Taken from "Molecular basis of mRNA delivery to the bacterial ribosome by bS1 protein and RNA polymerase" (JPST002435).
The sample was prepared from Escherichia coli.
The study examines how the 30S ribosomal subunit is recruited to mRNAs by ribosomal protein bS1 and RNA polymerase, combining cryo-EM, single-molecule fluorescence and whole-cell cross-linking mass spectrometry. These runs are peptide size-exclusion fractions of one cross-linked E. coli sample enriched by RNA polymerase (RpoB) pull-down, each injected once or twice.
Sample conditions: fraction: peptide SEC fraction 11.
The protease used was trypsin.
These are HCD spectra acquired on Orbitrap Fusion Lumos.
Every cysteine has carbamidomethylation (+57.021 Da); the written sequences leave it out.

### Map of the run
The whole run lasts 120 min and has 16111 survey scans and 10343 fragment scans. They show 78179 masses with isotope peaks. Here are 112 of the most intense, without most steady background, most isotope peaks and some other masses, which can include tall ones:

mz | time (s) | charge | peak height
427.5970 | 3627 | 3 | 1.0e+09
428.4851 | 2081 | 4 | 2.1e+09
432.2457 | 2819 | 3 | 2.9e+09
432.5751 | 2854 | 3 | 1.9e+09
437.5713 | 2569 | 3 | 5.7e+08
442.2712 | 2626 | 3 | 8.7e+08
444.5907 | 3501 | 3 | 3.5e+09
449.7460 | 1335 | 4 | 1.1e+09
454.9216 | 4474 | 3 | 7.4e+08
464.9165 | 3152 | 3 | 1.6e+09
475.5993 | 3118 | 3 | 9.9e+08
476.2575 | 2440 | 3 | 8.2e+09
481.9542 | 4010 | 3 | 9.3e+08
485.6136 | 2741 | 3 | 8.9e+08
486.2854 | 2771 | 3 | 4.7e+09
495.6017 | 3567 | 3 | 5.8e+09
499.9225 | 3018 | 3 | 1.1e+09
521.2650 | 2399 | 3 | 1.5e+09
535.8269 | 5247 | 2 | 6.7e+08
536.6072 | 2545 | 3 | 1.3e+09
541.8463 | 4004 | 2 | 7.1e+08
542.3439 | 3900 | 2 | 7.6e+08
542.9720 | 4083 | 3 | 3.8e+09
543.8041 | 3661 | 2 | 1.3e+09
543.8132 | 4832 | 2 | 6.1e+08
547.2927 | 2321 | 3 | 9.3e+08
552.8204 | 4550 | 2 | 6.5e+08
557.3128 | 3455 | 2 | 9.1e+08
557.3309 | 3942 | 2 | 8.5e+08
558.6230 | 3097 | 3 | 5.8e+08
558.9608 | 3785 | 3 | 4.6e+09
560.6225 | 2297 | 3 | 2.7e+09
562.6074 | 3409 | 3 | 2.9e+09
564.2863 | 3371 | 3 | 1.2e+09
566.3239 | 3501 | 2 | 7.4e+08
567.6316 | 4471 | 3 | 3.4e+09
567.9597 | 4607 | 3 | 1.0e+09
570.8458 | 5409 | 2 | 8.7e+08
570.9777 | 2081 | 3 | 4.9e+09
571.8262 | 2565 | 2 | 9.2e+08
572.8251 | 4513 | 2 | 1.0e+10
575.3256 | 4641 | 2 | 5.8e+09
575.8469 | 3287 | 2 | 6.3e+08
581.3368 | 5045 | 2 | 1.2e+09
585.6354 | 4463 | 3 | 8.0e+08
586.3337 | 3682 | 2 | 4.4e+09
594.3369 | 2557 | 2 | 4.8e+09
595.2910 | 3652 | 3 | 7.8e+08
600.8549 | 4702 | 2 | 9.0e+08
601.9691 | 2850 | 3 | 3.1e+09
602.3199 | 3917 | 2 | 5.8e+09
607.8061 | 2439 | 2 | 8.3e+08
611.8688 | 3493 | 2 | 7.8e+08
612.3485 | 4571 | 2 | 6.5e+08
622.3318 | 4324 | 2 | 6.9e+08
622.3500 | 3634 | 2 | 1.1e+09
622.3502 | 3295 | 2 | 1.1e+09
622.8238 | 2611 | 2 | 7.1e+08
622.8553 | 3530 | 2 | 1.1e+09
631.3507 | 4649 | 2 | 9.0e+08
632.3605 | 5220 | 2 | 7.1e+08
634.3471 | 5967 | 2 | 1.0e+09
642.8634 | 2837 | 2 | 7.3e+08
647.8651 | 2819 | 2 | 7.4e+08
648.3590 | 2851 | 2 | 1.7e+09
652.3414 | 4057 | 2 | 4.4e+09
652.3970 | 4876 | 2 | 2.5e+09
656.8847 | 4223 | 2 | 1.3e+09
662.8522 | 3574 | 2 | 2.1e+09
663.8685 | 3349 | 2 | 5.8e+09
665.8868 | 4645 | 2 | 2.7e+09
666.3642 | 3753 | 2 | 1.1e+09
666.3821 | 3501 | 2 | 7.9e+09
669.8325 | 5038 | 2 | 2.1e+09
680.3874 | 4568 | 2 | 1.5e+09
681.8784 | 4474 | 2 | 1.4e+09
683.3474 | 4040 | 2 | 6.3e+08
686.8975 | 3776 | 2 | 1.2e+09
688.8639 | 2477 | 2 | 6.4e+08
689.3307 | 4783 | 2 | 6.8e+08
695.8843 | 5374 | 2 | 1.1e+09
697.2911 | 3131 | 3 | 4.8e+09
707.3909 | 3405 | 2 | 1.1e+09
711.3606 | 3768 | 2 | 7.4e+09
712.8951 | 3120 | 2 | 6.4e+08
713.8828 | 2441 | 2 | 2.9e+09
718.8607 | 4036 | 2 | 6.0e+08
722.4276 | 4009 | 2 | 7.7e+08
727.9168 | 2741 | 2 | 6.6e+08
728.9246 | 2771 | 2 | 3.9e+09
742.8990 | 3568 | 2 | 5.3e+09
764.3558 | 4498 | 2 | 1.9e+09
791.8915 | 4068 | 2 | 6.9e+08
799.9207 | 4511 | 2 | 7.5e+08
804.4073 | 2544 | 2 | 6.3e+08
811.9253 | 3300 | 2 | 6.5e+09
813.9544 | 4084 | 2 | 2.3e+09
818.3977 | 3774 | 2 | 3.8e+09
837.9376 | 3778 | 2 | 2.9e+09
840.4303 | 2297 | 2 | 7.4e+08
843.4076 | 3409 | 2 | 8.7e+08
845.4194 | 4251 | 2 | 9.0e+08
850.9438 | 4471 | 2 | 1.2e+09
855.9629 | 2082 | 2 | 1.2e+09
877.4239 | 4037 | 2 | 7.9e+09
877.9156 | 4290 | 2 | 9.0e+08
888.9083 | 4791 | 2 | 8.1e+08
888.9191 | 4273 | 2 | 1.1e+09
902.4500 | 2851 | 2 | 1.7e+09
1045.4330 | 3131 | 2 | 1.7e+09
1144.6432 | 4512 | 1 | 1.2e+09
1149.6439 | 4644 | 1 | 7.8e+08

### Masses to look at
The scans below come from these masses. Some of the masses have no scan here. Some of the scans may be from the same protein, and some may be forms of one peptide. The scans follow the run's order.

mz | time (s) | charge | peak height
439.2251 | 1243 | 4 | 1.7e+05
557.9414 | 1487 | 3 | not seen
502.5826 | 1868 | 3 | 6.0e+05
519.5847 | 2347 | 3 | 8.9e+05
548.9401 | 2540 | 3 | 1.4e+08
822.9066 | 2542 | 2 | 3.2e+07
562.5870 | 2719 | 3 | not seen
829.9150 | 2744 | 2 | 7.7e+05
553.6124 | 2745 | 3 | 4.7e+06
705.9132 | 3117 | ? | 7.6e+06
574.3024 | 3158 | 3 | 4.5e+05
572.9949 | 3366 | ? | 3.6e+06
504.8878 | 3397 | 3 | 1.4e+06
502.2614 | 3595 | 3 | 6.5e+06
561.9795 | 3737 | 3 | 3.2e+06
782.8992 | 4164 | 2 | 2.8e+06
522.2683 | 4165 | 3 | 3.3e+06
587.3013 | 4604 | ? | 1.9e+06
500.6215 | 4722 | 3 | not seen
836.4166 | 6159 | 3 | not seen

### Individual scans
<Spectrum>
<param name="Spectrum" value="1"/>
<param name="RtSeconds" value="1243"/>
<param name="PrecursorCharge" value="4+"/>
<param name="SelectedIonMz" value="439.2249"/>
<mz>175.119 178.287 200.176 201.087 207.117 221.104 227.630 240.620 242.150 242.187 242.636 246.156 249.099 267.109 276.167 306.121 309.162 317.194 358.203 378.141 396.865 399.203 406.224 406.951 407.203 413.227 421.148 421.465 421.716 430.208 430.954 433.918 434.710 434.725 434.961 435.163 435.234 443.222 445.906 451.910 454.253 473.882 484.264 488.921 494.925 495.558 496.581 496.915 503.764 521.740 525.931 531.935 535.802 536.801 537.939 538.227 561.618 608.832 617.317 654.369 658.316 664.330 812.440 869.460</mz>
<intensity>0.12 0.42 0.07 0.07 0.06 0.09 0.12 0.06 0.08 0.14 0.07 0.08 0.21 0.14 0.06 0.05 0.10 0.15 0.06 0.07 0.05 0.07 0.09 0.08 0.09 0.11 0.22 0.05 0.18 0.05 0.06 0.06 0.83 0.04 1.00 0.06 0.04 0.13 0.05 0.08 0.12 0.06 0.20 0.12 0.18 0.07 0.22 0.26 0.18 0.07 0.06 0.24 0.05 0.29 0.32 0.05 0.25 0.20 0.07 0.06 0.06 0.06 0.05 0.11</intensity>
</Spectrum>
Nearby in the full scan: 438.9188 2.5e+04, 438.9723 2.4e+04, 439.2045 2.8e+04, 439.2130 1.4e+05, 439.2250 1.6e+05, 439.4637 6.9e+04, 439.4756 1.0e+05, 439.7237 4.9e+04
Call: AAEEHPLHGGTGIAHTR
How sure: near certain, 99%
Alternatives: nothing close
Marked peaks:
mz,ion
175.12,y1
207.12,y3(2+)
242.15,GIA internal
242.64,y4(2+)
276.17,y2
406.22,y12(3+)
413.23,y3
421.47,y16(4+)
434.73,precursor-H2O(4+)
435.23,y9(2+)
451.91,y13(3+)
484.26,y4
494.93,y14(3+)
503.76,y10(2+)
537.94,y15(3+)
538.23,b5
561.62,y16(3+)
608.83,y12(2+)
654.37,y6
812.44,y8
869.46,y9

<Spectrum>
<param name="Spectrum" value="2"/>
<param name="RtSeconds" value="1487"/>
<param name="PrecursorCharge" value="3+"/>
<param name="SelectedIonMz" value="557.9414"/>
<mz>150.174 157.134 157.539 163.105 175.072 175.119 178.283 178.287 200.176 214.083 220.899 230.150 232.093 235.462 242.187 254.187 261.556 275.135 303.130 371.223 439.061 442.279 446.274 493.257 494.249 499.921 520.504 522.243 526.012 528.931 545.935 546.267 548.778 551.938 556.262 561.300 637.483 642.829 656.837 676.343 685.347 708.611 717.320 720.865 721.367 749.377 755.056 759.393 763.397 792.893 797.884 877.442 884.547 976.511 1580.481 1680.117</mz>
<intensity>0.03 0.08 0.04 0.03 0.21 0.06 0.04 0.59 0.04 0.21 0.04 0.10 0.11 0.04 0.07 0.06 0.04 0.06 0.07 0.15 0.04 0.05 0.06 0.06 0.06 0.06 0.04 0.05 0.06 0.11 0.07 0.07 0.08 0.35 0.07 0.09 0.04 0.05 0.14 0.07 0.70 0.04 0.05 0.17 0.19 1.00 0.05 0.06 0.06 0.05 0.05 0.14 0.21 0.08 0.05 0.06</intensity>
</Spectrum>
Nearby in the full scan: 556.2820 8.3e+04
Call: none found

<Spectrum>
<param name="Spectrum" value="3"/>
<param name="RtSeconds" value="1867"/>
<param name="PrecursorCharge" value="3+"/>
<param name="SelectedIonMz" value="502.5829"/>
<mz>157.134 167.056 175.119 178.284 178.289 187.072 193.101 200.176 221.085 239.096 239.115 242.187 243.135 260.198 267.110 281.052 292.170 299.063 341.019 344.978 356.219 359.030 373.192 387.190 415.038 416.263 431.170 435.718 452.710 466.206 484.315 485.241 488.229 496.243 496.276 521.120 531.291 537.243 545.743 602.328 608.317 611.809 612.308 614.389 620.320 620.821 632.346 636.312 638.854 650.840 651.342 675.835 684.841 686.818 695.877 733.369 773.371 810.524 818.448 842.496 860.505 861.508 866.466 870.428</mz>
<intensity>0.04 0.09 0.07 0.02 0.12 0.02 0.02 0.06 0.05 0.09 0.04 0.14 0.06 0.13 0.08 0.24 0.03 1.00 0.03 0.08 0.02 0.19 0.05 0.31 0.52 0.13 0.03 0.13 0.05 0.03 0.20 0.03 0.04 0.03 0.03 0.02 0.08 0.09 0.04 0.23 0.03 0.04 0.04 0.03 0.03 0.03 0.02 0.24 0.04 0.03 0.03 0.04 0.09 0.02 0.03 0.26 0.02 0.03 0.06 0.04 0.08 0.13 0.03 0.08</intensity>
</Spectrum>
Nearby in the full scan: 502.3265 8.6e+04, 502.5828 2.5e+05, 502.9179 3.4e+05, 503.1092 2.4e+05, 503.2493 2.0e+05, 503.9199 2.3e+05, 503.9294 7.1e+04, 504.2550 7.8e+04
Call: HEQAAVHMADGLAR
How sure: near certain, 99%
Alternatives: nothing close
Marked peaks:
mz,ion
175.12,y1
239.12,a2
267.11,b2
387.19,b7(2+)
416.26,y4
435.72,y8(2+)
452.71,b8(2+)
466.21,b4
488.23,b9(2+)
531.29,y5
537.24,b5
545.74,b10(2+)
602.33,y6
608.32,a6
611.81,y12-NH3(2+)
612.31,y12-NH3(2+) 13C
620.32,y12(2+)
620.82,y12(2+) 13C
636.31,b6
675.84,y13-H2O(2+)
684.84,y13(2+)
733.37,y7
773.37,b7
870.43,y8

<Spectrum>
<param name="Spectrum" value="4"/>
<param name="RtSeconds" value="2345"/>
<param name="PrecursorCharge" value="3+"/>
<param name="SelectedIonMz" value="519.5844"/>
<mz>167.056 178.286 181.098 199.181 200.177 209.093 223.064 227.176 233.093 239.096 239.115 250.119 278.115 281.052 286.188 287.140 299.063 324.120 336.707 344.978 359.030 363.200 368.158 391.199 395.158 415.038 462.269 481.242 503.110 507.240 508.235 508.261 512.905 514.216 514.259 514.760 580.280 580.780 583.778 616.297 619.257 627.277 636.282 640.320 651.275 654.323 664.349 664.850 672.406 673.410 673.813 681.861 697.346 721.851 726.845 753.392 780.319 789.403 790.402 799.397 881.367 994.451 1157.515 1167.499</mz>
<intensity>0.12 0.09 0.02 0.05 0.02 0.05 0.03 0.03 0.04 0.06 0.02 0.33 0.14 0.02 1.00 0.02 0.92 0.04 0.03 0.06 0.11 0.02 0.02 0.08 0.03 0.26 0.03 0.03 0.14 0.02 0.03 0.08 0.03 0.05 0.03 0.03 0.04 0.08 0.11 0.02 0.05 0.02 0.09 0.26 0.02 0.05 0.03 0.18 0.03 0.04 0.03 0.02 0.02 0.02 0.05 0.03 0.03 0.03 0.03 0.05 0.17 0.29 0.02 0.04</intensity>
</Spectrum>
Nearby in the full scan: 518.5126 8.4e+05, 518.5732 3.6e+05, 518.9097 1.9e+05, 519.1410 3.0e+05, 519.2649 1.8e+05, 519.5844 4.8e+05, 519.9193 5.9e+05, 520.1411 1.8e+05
Call: NYLTEHPEATDPR[Methyl]
How sure: toss-up, 40%
Alternatives: another sequence or form [toss-up, 60%]
Marked peaks:
mz,ion
250.12,a2
278.12,b2
286.19,y2
363.20,a3
368.16,TEH internal
391.20,b3
481.24,LTEH internal
514.22,PEATD internal
583.78,y10(2+)
627.28,b11-H2O(2+)
636.28,b11(2+)
640.32,y11(2+)
721.85,y12(2+)
799.40,y7

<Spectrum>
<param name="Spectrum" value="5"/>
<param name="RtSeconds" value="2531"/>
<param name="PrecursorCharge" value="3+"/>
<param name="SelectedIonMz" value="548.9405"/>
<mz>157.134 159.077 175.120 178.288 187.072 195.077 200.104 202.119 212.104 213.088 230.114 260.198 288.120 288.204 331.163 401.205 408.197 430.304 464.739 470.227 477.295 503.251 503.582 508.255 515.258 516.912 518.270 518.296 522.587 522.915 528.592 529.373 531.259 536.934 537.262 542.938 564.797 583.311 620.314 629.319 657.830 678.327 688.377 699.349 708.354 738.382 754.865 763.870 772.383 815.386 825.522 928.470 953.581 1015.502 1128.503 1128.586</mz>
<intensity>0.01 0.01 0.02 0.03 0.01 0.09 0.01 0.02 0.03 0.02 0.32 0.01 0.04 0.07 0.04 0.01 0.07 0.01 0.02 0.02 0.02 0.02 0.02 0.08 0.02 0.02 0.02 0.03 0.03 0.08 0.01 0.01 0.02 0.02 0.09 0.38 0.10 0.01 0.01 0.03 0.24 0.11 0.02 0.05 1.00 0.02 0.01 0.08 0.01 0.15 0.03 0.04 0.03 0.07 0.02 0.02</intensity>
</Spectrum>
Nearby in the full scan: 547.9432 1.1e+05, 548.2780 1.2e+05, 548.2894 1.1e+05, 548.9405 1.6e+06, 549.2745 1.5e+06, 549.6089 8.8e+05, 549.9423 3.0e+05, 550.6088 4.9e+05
Call: TQTGELSIHCTELR
How sure: near certain, 99%
Alternatives: nothing close
Marked peaks:
mz,ion
159.08,TG internal
175.12,y1
187.07,GE internal
202.12,a2
212.10,b2-H2O
213.09,b2-NH3
230.11,b2
288.12,TGE internal
288.20,y2
331.16,b3
401.21,TGEL internal
408.20,y6(2+)
464.74,y7(2+)
508.26,y8(2+)
515.26,y13(3+)
518.30,y4
542.94,precursor-H2O(3+)
564.80,y9(2+)
620.31,y10-H2O(2+)
629.32,y10(2+)
657.83,y11(2+)
678.33,y5
699.35,y12-H2O(2+)
708.35,y12(2+)
763.87,y13-NH3(2+)
772.38,y13(2+)
815.39,y6
928.47,y7
1015.50,y8
1128.59,y9

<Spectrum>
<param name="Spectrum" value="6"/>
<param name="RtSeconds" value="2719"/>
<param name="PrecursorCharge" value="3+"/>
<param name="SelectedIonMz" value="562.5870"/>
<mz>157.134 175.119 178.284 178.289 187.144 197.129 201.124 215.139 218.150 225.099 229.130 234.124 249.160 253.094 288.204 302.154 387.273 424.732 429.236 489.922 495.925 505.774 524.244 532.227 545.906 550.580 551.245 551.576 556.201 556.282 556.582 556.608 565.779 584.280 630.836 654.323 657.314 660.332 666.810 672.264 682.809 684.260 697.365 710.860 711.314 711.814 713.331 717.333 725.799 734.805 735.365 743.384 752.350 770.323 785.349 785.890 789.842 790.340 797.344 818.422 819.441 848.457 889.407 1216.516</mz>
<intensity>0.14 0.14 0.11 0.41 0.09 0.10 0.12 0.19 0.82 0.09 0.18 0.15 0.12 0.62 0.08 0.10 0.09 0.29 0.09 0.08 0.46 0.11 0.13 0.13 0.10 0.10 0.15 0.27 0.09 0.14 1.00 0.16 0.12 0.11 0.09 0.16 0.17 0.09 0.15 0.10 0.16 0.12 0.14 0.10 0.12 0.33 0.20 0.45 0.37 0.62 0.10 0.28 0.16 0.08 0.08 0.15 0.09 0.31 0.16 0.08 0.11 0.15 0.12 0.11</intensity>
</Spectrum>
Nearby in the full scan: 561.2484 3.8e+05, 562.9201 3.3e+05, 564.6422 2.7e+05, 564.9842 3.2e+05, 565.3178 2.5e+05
Call: DHTSDQLHEE[Methyl]FDAK
How sure: toss-up, 55%
Alternatives: DHTSDQLHEEFD[Methyl]AK [long shot, 20%]; DHTSDQLHE[Methyl]EFDAK [long shot, 10%]
Positional isomers that this scan does not fully resolve.
Marked peaks for the leading candidate:
mz,ion
201.12,y2-NH3
218.15,y2
225.10,a2
253.09,b2
524.24,y13(3+)
532.23,b9(2+)
556.20,b5
556.58,precursor-H2O(3+)
565.78,y9(2+)
666.81,y11(2+)
684.26,b6
717.33,y12(2+)
725.80,b12-H2O(2+)
734.81,b12(2+)
752.35,y6
770.32,b13(2+)
797.34,b7
889.41,y7

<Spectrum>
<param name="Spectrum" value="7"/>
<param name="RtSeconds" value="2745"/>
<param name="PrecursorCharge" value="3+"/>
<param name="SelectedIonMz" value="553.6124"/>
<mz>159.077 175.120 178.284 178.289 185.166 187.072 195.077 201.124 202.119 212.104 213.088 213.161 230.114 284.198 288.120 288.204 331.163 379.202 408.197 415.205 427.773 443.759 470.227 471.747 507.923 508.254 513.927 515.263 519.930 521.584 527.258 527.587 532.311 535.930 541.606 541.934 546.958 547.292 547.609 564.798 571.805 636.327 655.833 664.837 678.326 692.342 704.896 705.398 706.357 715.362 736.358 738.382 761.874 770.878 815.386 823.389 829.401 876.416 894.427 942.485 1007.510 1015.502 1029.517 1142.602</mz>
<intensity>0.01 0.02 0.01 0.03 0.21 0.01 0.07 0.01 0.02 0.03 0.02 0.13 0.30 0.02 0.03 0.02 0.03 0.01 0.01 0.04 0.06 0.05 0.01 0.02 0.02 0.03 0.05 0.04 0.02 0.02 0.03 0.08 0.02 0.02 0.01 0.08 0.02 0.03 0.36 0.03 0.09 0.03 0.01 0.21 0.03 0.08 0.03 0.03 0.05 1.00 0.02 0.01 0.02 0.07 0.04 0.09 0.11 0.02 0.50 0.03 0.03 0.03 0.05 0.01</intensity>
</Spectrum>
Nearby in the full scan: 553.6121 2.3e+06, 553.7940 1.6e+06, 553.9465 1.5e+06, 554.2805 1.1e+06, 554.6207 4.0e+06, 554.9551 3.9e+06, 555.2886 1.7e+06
Relative to scan 5, this peptide measures about 14.02 Da heavier. Recurring here: scan 5's b2, b3, y1 and y2. Shifted by that mass, divided by the ion's charge: scan 5's y4 to 532.31, y5 to 692.34, y6 to 829.40, y6(2+) to 415.21, y7 to 942.49.
Call: TQTGELSIHCTE[Methyl]LR
How sure: very likely, 85%
Alternatives: another sequence or form [long shot, 15%]
Marked peaks:
mz,ion
159.08,TG internal
175.12,y1
187.07,GE internal
201.12,LS internal
202.12,a2
212.10,b2-H2O
213.09,b2-NH3
230.11,b2
288.12,TGE internal
288.20,y2
331.16,b3
415.21,y6(2+)
471.75,y7(2+)
515.26,y8(2+)
519.93,y13(3+)
532.31,y4
547.61,precursor-H2O(3+)
571.81,y9(2+)
636.33,y10(2+)
655.83,y11-H2O(2+)
664.84,y11(2+)
692.34,y5
706.36,y12-H2O(2+)
715.36,y12(2+)
770.88,y13-NH3(2+)
829.40,y6
942.49,y7
1029.52,y8
1142.60,y9

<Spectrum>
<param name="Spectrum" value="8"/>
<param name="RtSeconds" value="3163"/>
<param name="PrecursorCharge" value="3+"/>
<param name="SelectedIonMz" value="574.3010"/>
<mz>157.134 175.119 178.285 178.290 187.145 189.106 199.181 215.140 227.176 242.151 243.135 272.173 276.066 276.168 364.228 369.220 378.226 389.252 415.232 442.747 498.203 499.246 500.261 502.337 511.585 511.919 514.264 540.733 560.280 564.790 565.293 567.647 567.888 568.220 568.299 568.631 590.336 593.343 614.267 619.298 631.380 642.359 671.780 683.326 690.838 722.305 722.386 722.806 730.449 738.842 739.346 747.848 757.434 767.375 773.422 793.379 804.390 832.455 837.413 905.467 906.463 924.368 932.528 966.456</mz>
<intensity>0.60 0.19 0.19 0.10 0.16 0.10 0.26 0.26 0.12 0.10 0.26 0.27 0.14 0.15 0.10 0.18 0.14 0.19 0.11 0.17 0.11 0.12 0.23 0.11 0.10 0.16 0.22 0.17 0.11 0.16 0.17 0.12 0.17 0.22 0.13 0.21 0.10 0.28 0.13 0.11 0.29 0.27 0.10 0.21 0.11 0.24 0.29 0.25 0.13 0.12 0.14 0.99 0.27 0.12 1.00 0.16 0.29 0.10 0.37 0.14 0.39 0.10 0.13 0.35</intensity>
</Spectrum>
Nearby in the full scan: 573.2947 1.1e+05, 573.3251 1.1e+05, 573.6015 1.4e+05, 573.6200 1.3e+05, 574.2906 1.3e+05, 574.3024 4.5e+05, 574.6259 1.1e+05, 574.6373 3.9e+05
Call: RDLEKLEDEGFLTR
How sure: near certain, 99%
Alternatives: nothing close
Marked peaks:
mz,ion
175.12,y1
276.17,y2
369.22,b6-H2O(2+)
378.23,b6(2+)
389.25,y3
442.75,b7(2+)
500.26,b8(2+)
514.26,b4
568.30,precursor-H2O(3+)
568.63,precursor-NH3(3+)
593.34,y5
642.36,b5
722.39,y6
837.41,y7
966.46,y8

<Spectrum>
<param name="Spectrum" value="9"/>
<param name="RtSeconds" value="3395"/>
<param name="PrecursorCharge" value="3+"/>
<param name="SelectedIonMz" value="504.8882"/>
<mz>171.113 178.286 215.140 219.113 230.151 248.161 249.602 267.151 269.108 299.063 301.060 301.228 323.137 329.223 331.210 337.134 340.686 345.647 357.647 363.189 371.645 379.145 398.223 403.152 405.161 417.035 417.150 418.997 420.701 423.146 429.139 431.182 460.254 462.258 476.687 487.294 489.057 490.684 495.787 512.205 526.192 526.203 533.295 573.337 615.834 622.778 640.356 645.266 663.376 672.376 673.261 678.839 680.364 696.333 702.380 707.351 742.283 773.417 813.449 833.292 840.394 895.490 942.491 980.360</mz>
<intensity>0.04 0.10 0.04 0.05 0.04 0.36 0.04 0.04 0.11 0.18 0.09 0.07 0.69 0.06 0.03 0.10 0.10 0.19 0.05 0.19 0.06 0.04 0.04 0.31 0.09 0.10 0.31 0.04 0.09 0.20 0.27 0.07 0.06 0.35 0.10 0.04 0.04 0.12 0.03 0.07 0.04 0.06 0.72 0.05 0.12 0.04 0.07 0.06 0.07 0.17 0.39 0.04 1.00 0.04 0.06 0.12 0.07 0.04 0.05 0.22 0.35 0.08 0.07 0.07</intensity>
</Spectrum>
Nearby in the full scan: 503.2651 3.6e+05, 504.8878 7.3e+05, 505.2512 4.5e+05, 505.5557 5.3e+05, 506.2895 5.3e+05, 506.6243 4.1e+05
Call: MHCPFCFAVDTK
How sure: near certain, 99%
Alternatives: nothing close
Marked peaks:
mz,ion
171.11,AV internal
219.11,FA internal
230.15,y2-H2O
248.16,y2
267.15,y5(2+)
269.11,b2
337.13,b5(2+)
340.69,y6(2+)
363.19,y3
379.15,CFA internal
405.16,CPF internal
417.15,b6(2+)
420.70,y7(2+)
429.14,b3
462.26,y4
490.68,b7(2+)
526.19,b4
526.20,b8(2+)
533.30,y5
622.78,y10(2+)
645.27,a5
673.26,b5
680.36,y6
833.29,b6
840.39,y7
980.36,b7
Another precursor seems to contribute: RIEEITAEIEVGR/3 at m/z 505.61, with y3 331.21, y4 460.25, y5 573.34, y6 702.38, y7 773.42, b7 813.45, b8 942.49

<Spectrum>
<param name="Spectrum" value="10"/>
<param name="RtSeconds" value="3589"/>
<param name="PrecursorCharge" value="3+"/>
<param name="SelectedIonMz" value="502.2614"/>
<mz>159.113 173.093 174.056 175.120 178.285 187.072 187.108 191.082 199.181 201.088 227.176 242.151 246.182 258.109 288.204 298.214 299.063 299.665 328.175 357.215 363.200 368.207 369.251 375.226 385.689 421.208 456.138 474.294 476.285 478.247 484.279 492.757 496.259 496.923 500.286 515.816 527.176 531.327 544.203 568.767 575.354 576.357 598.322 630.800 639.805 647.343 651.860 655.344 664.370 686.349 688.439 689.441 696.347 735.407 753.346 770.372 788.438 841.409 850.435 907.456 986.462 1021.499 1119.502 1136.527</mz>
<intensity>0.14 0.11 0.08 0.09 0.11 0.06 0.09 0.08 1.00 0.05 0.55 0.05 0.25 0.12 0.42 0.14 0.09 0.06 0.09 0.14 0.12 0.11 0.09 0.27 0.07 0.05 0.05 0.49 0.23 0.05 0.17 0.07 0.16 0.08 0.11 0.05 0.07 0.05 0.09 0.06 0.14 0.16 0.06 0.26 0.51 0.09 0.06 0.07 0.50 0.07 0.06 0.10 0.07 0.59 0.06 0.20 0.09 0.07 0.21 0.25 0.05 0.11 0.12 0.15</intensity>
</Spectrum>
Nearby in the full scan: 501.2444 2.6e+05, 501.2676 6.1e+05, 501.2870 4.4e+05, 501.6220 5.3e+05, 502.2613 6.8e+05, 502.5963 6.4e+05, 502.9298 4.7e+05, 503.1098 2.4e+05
Call: IIAADNGDAW[Trp->Kynurenin]VEVK
How sure: very likely, 90%
Alternatives: nothing close
Marked peaks:
mz,ion
187.07,AD internal
199.18,a2
227.18,b2
246.18,y2
258.11,AAD internal
298.21,b3
357.22,y3-H2O
368.21,y6(2+)
369.25,b4
375.23,y3
474.29,y4
484.28,b5
496.26,precursor-H2O(3+)
568.77,y10(2+)
598.32,b6
630.80,y12-H2O(2+)
639.81,y12(2+)
647.34,y5-NH3
655.34,b7
664.37,y5
696.35,y13(2+)
735.41,y6
753.35,b8-NH3
770.37,b8
841.41,b9
850.44,y7
907.46,y8
1021.50,y9
1119.50,y10-NH3
1136.53,y10

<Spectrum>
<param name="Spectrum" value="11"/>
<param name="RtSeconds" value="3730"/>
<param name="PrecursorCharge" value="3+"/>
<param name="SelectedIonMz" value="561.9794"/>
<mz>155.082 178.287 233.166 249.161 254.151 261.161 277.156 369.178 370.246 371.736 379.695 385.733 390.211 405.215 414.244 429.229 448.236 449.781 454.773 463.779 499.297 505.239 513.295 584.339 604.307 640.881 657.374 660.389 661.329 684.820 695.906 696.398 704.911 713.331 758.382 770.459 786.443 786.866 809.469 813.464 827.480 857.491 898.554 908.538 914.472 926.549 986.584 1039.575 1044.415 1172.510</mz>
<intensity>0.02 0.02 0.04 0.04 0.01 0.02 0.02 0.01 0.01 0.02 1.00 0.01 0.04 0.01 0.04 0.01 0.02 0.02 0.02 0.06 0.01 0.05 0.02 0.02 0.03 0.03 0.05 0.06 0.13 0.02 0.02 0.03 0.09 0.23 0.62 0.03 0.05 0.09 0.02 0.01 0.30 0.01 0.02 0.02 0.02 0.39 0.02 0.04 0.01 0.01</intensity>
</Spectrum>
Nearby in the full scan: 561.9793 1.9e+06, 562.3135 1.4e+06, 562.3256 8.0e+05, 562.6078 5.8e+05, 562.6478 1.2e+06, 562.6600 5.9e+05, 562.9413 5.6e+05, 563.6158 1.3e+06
Call: KLQTWIGVPGVDQSR
How sure: near certain, 99%
Alternatives: nothing close
Marked peaks:
mz,ion
155.08,PG internal
254.15,GVP internal
369.18,PGVD internal
370.25,b3
379.70,y7(2+)
385.73,b6(2+)
390.21,y3
414.24,b7(2+)
429.23,y8(2+)
454.77,b8-H2O(2+)
463.78,b8(2+)
505.24,y4
604.31,y5
657.37,b5
661.33,y6
758.38,y7
770.46,b6
809.47,b7-H2O
827.48,b7
898.55,a8
908.54,b8-H2O
914.47,y9
926.55,b8
Another precursor seems to contribute: IYQLKPNPAVLICR/3 at m/z 562.33, with b2 277.16, b3 405.22, y3 448.24, y5 660.39, b7 857.49, y9 1039.58

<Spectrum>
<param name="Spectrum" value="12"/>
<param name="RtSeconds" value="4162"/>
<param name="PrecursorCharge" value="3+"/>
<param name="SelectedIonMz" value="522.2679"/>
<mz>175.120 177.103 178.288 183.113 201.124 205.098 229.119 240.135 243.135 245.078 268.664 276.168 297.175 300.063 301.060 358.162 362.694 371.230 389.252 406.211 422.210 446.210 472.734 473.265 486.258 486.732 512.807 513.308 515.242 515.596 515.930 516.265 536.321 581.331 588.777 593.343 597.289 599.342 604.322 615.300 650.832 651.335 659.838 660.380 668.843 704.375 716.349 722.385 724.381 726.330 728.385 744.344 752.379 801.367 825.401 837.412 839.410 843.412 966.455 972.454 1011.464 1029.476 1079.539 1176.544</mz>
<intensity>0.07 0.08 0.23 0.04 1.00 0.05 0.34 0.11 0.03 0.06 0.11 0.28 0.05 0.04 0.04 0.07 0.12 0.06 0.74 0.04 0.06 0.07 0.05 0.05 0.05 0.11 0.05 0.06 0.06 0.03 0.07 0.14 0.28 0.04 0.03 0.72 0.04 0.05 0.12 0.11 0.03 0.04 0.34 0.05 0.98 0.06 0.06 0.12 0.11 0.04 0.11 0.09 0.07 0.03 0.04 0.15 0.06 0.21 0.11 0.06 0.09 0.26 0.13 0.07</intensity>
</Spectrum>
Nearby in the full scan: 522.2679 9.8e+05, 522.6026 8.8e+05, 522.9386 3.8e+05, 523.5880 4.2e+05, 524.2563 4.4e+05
Against scan 8, the neutral mass is about 156.10 Da lighter. The peaks in common include scan 8's y1, y2, y3, y5, y6, y7 and y8. Moved by the same mass, divided by the ion's charge: scan 8's b4 to 358.16 (b3 here), b5 to 486.26 (b4 here), b8(2+) to 422.21 (b7(2+) here).
Call: DLEKLEDEGFLTR
How sure: near certain, 99%
Alternatives: nothing close
Marked peaks:
mz,ion
175.12,y1
177.10,GF-CO internal
201.12,a2
205.10,GF internal
229.12,b2
243.14,LE internal
245.08,ED internal
268.66,y4(2+)
276.17,y2
297.18,y5(2+)
358.16,b3
371.23,LEK internal
389.25,y3
422.21,b7(2+)
486.26,b4
486.73,b8(2+)
515.24,b9(2+)
516.27,precursor-H2O(3+)
536.32,y4
581.33,b5-H2O
588.78,b10(2+)
593.34,y5
599.34,b5
604.32,y10(2+)
659.84,y11-H2O(2+)
668.84,y11(2+)
704.38,y6-H2O
722.39,y6
728.39,b6
825.40,b7-H2O
837.41,y7
843.41,b7
966.46,y8
972.45,b8
1011.46,b9-H2O
1029.48,b9
1079.54,y9
1176.54,b10

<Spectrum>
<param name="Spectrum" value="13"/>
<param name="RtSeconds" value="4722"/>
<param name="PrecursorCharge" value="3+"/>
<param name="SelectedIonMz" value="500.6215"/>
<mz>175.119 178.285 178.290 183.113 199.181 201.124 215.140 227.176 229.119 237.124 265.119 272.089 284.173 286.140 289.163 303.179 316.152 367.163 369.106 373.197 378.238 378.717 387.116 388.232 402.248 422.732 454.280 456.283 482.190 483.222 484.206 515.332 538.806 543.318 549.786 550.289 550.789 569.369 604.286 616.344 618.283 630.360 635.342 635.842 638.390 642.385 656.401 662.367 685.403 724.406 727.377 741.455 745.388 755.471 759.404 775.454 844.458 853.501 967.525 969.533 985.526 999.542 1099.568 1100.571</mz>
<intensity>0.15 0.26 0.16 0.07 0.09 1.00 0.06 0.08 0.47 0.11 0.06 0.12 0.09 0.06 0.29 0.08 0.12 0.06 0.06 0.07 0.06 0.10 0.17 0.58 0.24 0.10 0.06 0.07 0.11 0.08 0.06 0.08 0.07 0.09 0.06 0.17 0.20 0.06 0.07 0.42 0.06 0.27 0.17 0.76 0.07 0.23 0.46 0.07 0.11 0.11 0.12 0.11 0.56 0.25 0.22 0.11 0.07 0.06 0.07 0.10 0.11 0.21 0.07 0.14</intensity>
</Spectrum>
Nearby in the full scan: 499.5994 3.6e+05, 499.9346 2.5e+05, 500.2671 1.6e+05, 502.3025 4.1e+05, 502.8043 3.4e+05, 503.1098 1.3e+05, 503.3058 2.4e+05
Call: AKLE[Methyl]SLVEDLVNR
How sure: very likely, 85%
Alternatives: another sequence or form [long shot, 15%]
Marked peaks:
mz,ion
175.12,y1
183.11,b2-NH3
289.16,y2
373.20,y6(2+)
378.24,b7(2+)
388.23,y3
422.73,y7(2+)
456.28,b4
543.32,b5
616.34,y5
638.39,b6-H2O
656.40,b6
727.38,y6-H2O
745.39,y6
755.47,b7
844.46,y7
999.54,b9

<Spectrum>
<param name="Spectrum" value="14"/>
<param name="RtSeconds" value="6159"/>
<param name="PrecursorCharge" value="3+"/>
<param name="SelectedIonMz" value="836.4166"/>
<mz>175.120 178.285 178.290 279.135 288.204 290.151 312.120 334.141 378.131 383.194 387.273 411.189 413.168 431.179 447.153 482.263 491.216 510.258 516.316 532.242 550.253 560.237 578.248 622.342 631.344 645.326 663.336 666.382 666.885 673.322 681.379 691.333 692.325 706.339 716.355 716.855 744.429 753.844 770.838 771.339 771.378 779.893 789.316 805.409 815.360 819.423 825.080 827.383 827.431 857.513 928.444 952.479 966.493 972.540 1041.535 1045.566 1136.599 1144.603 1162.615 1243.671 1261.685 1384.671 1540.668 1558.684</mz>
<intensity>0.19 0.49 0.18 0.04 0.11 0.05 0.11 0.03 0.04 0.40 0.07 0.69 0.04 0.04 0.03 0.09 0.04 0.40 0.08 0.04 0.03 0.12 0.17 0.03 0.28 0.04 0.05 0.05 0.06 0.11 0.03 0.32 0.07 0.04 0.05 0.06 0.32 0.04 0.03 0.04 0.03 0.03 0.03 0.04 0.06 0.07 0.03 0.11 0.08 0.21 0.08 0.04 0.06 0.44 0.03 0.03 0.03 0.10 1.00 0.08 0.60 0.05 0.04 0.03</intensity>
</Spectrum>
Call: no peptide assigned

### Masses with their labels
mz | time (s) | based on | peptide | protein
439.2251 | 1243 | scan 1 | AAEEHPLHGGTGIAHTR | glmS
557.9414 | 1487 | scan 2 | unlabelled | -
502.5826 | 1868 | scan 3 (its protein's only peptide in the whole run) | HEQAAVHMADGLAR | ilvI (rests on one peptide)
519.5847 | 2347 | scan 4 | NYLTEHPEATDPR[Methyl] (only a guess) | gatY, if the peptide is right
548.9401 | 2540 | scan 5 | TQTGELSIHCTELR | lysU
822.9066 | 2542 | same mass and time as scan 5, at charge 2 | TQTGELSIHCTELR | lysU
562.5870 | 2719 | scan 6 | DHTSDQLHEE[Methyl]FDAK (site uncertain) | lysU
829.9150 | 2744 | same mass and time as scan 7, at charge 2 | TQTGELSIHCTE[Methyl]LR | lysU
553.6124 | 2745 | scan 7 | TQTGELSIHCTE[Methyl]LR | lysU
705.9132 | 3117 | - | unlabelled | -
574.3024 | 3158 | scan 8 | RDLEKLEDEGFLTR | ydjF
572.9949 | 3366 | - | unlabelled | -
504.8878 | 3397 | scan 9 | MHCPFCFAVDTK | nrdR
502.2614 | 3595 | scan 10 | IIAADNGDAW[Trp->Kynurenin]VEVK | dnaK
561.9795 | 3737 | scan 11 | KLQTWIGVPGVDQSR | zapD
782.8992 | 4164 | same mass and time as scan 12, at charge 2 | DLEKLEDEGFLTR | ydjF
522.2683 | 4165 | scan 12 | DLEKLEDEGFLTR | ydjF
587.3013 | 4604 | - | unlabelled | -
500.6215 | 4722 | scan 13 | AKLE[Methyl]SLVEDLVNR | dnaK
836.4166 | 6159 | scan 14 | unlabelled | -

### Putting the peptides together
- Scans 5, 6 and 7: 2 peptides of Lysine--tRNA ligase, heat inducible (lysU, P0A8N6). These scans cover residues 43-56 and 131-144 of its 505 residues.
- Scans 8 and 12: 2 peptides of Uncharacterized HTH-type transcriptional regulator YdjF (ydjF, P77721). These scans cover residues 38-51 of its 252 residues.
- Scans 10 and 13: 2 peptides of Chaperone protein DnaK (dnaK, P0A6Z0). These scans cover residues 93-106 and 303-315 of its 638 residues.